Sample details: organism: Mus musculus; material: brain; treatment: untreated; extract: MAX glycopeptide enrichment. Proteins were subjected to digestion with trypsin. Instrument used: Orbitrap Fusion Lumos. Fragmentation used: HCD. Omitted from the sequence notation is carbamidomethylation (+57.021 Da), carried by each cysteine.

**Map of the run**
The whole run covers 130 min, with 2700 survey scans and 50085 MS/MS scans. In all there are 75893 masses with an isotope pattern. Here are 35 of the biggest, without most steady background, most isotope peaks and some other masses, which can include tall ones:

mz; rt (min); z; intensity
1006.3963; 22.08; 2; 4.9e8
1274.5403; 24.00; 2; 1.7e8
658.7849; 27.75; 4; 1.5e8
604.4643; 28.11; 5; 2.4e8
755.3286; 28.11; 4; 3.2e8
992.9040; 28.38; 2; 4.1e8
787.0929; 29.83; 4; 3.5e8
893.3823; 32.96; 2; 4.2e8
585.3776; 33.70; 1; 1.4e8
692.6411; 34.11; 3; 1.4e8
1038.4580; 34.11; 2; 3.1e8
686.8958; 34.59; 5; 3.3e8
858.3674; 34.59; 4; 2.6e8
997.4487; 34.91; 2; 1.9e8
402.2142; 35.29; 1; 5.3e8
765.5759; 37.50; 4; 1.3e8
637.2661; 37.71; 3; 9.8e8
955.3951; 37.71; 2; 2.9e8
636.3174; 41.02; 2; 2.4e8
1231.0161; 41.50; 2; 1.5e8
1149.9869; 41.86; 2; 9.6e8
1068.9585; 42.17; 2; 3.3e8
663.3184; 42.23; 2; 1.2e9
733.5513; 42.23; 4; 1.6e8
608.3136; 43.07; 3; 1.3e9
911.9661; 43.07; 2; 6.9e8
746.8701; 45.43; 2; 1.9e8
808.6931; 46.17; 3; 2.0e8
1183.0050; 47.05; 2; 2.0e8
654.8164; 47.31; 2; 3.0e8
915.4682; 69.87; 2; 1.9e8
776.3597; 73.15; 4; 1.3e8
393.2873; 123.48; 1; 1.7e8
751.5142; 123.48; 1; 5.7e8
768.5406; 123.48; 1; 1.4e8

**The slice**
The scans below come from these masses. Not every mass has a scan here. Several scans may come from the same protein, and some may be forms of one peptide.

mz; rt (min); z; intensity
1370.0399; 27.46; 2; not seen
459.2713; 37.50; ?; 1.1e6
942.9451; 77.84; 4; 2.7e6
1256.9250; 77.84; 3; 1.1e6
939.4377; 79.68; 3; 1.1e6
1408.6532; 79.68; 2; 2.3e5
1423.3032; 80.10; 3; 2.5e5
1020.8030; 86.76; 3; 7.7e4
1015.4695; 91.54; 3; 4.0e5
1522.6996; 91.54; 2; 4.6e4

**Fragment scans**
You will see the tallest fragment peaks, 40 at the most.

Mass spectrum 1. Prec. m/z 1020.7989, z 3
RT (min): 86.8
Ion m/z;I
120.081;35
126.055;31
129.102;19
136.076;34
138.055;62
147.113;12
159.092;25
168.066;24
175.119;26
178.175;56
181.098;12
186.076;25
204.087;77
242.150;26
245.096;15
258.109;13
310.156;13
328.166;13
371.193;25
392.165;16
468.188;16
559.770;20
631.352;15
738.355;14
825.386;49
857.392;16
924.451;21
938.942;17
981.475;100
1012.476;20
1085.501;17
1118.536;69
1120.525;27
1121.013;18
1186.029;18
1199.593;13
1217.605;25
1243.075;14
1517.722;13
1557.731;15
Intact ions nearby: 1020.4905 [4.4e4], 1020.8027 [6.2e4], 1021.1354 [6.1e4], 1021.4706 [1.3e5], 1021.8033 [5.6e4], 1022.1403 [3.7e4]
Leading candidate: M[Oxidation]PFGQLMSEFGGSGTGGWVHGVSFSASGNR
Match confidence: probable, 90%
Source protein: Actin-related protein 2/3 complex subunit 1A (Arpc1a, Q9R0Q6)
Peak assignments: {"120.081": "Imm-F", "159.092": "Imm-W", "175.119": "y1", "181.098": "b2-CH4SO", "242.150": "int. QL", "245.096": "b2", "328.166": "b3-CH4SO", "392.165": "b3", "559.770": "y11^2+", "738.355": "y7", "825.386": "y8", "924.451": "y9", "938.942": "y20^2+", "981.475": "y10", "1012.476": "y21^2+", "1118.536": "y11", "1186.029": "y24^2+", "1199.593": "y12-H2O", "1217.605": "y12", "1517.722": "y15"}

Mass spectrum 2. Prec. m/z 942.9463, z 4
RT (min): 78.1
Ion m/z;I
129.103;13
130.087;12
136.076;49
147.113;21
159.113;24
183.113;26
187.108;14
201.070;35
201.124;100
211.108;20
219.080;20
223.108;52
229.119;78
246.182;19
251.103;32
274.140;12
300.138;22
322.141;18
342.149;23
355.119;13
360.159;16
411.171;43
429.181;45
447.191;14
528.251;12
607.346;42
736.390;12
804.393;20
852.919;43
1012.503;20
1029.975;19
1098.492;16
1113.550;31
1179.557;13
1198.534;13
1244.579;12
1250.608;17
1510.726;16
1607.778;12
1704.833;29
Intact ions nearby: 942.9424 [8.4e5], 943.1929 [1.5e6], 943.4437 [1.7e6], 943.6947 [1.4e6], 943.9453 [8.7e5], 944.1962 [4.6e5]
Leading candidate: EVMSVSYASTNLEWLHGCPPPYHTFEEPTYVK
Match confidence: probable, 90%
Source protein: Cytochrome c oxidase subunit 1 (Mtco1, P00397)
Peak assignments: {"129.103": "y1-H2O", "130.087": "y1-NH3", "136.076": "Imm-Y", "147.113": "y1", "159.113": "int. SV-CO", "187.108": "int. SV", "201.070": "int. MS-H2O", "201.124": "a2", "211.108": "b2-H2O", "219.080": "int. MS", "223.108": "int. SY-CO", "229.119": "b2", "246.182": "y2", "251.103": "int. SY", "274.140": "int. SVS", "322.141": "int. SYA", "342.149": "b3-H2O", "355.119": "int. HGC", "360.159": "b3", "429.181": "b4-H2O", "447.191": "b4", "528.251": "b5-H2O", "607.346": "y5", "736.390": "y6", "804.393": "y13^2+", "852.919": "y14^2+", "1012.503": "y8", "1029.975": "y17^2+", "1113.550": "y9", "1179.557": "y19^2+", "1250.608": "y10", "1510.726": "y12", "1607.778": "y13", "1704.833": "y14"}

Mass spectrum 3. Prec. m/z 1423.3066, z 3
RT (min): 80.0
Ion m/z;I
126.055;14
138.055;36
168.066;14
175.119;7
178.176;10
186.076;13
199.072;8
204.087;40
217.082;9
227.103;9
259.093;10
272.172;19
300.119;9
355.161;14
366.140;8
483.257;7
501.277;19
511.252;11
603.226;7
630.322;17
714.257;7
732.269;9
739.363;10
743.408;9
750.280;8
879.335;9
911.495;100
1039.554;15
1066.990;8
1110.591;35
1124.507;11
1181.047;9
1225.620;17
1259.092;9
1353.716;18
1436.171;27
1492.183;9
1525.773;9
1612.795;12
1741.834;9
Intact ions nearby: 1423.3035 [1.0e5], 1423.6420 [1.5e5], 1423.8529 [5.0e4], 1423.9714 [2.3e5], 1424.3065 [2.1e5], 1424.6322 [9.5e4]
Leading candidate: TSESSEEFLEEEPEQGVIDFEDESGDKDAQPALETQPR
Match confidence: secure, 99%
Source protein: Soluble lamin-associated protein of 75 kDa (Fam169a, Q5XG69)
Peak assignments: {"175.119": "y1", "199.072": "int. SE-H2O", "217.082": "int. SE", "227.103": "int. EP", "259.093": "int. EE", "272.172": "y2", "300.119": "b3-H2O", "355.161": "int. PEQ", "501.277": "y4", "511.252": "int. PEQGV", "603.226": "b6-H2O", "630.322": "y5", "732.269": "b7-H2O", "743.408": "y6", "750.280": "b7", "879.335": "b8-H2O", "911.495": "y8", "1039.554": "y9", "1066.990": "y19^2+", "1110.591": "y10", "1124.507": "y20^2+", "1181.047": "y21^2+", "1225.620": "y11", "1259.092": "y23^2+", "1353.716": "y12", "1436.171": "y26^2+", "1492.183": "y27-NH3^2+", "1525.773": "y14", "1612.795": "y15", "1741.834": "y16"}

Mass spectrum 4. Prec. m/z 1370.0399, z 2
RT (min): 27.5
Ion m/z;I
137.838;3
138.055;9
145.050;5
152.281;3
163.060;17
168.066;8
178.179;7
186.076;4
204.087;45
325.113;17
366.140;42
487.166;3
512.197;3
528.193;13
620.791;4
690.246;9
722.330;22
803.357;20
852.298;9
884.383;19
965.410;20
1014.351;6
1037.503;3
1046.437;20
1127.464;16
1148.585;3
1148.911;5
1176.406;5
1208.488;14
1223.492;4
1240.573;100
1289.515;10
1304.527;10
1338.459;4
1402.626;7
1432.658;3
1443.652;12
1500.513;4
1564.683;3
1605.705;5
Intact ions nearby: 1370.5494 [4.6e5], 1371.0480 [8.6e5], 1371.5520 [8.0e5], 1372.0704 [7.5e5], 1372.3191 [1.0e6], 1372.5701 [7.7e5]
Leading candidate: no confident match

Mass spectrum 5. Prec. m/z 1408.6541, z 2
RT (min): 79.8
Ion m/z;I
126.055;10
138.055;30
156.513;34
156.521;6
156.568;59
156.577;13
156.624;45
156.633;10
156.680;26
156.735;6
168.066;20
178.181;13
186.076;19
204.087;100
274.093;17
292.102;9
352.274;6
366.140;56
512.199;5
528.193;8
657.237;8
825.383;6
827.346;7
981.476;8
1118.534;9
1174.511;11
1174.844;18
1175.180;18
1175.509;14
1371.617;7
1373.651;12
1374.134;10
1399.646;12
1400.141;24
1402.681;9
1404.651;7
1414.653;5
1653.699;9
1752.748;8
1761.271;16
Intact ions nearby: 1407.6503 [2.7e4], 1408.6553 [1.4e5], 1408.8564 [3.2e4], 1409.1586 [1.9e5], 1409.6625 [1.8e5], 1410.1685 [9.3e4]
Compared with scan 1, this peptide measures about 244.08 Da lighter. Recurring here: that scan's y8, y10 and y11.
Leading candidate: FGQLMSEFGGSGTGGWVHGVSFSASGNR
Match confidence: uncertain, 60%
Also possible: something else [uncertain, 40%]
Source protein: Actin-related protein 2/3 complex subunit 1A (Arpc1a, Q9R0Q6), if the peptide is right
Peak assignments: {"825.383": "y8", "981.476": "y10", "1118.534": "y11", "1399.646": "p-H2O^2+", "1400.141": "p-NH3^2+"}

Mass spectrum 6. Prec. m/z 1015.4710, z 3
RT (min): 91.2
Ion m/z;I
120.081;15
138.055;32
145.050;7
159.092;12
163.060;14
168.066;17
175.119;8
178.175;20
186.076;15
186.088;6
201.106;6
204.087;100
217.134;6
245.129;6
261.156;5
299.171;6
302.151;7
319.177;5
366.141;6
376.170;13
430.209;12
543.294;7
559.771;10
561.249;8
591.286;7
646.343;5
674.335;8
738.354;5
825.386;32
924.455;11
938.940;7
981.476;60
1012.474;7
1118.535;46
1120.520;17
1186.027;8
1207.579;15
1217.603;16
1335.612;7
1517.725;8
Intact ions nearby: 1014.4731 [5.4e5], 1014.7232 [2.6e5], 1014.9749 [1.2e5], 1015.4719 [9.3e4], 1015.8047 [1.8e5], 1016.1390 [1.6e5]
Compared with scan 1, this peptide measures about 15.98 Da lighter. The peaks in common include scan 1's y10, y11, y11^2+, y12, y15, y20^2+, y21^2+ and y24^2+.
Leading candidate: MPFGQLMSEFGGSGTGGWVHGVSFSASGNR
Match confidence: secure, 99%
Source protein: Actin-related protein 2/3 complex subunit 1A (Arpc1a, Q9R0Q6)
Peak assignments: {"120.081": "Imm-F", "159.092": "Imm-W", "175.119": "y1", "186.088": "int. GQ", "201.106": "a2", "217.134": "int. PF-CO", "245.129": "int. PF", "299.171": "int. GQL", "302.151": "int. PFG", "376.170": "b3", "430.209": "int. PFGQ", "543.294": "int. PFGQL", "559.771": "y11^2+", "561.249": "b5", "591.286": "y6", "646.343": "a6", "674.335": "b6", "738.354": "y7", "825.386": "y8", "924.455": "y9", "938.940": "y20^2+", "981.476": "y10", "1012.474": "y21^2+", "1118.535": "y11", "1120.520": "y23^2+", "1186.027": "y24^2+", "1217.603": "y12", "1517.725": "y15"}

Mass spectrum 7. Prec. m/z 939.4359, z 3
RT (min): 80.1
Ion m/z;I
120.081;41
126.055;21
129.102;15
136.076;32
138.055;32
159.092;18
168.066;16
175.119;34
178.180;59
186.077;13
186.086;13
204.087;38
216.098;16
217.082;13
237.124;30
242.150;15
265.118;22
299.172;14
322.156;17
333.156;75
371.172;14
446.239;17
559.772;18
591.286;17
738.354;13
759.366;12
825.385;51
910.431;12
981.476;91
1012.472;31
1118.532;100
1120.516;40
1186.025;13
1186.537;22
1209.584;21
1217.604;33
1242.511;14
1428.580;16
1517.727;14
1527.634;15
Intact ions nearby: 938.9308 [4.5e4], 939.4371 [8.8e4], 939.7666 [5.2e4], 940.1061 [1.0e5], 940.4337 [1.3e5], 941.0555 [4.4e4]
Relative to scan 6, the neutral mass is about 228.11 Da lighter. The peaks in common include that scan's y10, y11, y11^2+, y12, y15, y21^2+, y23^2+ and y24^2+. Moved by the same mass: scan 6's b6 to 446.239 (b4 here).
Leading candidate: FGQLMSEFGGSGTGGWVHGVSFSASGNR
Match confidence: probable, 90%
Source protein: Actin-related protein 2/3 complex subunit 1A (Arpc1a, Q9R0Q6)
Peak assignments: {"120.081": "Imm-F", "159.092": "Imm-W", "175.119": "y1", "186.086": "int. GQ", "216.098": "int. GTG", "217.082": "int. SE", "242.150": "int. QL", "299.172": "int. GQL", "333.156": "b3", "446.239": "b4", "559.772": "y11^2+", "591.286": "y6", "738.354": "y7", "759.366": "y15^2+", "825.385": "y8", "910.431": "y19^2+", "981.476": "y10", "1012.472": "y21^2+", "1118.532": "y11", "1120.516": "y23^2+", "1186.025": "y24^2+", "1186.537": "y24^2+ isotope", "1217.604": "y12", "1517.727": "y15"}

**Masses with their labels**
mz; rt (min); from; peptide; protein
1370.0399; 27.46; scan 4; unknown; -
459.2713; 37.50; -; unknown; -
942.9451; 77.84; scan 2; EVMSVSYASTNLEWLHGCPPPYHTFEEPTYVK; Mtco1
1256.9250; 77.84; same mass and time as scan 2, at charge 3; EVMSVSYASTNLEWLHGCPPPYHTFEEPTYVK; Mtco1
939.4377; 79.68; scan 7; FGQLMSEFGGSGTGGWVHGVSFSASGNR; Arpc1a
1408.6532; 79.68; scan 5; FGQLMSEFGGSGTGGWVHGVSFSASGNR (uncertain); Arpc1a, if the peptide is right
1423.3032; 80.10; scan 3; TSESSEEFLEEEPEQGVIDFEDESGDKDAQPALETQPR; Fam169a
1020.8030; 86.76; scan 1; M[Oxidation]PFGQLMSEFGGSGTGGWVHGVSFSASGNR; Arpc1a
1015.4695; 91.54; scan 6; MPFGQLMSEFGGSGTGGWVHGVSFSASGNR; Arpc1a
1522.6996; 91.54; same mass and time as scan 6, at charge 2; MPFGQLMSEFGGSGTGGWVHGVSFSASGNR; Arpc1a

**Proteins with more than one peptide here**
- Scans 1, 6 and 7: 2 peptides of Actin-related protein 2/3 complex subunit 1A (Arpc1a, Q9R0Q6). These scans cover residues 189-218 of its 370 residues. Scan 5 may belong here too.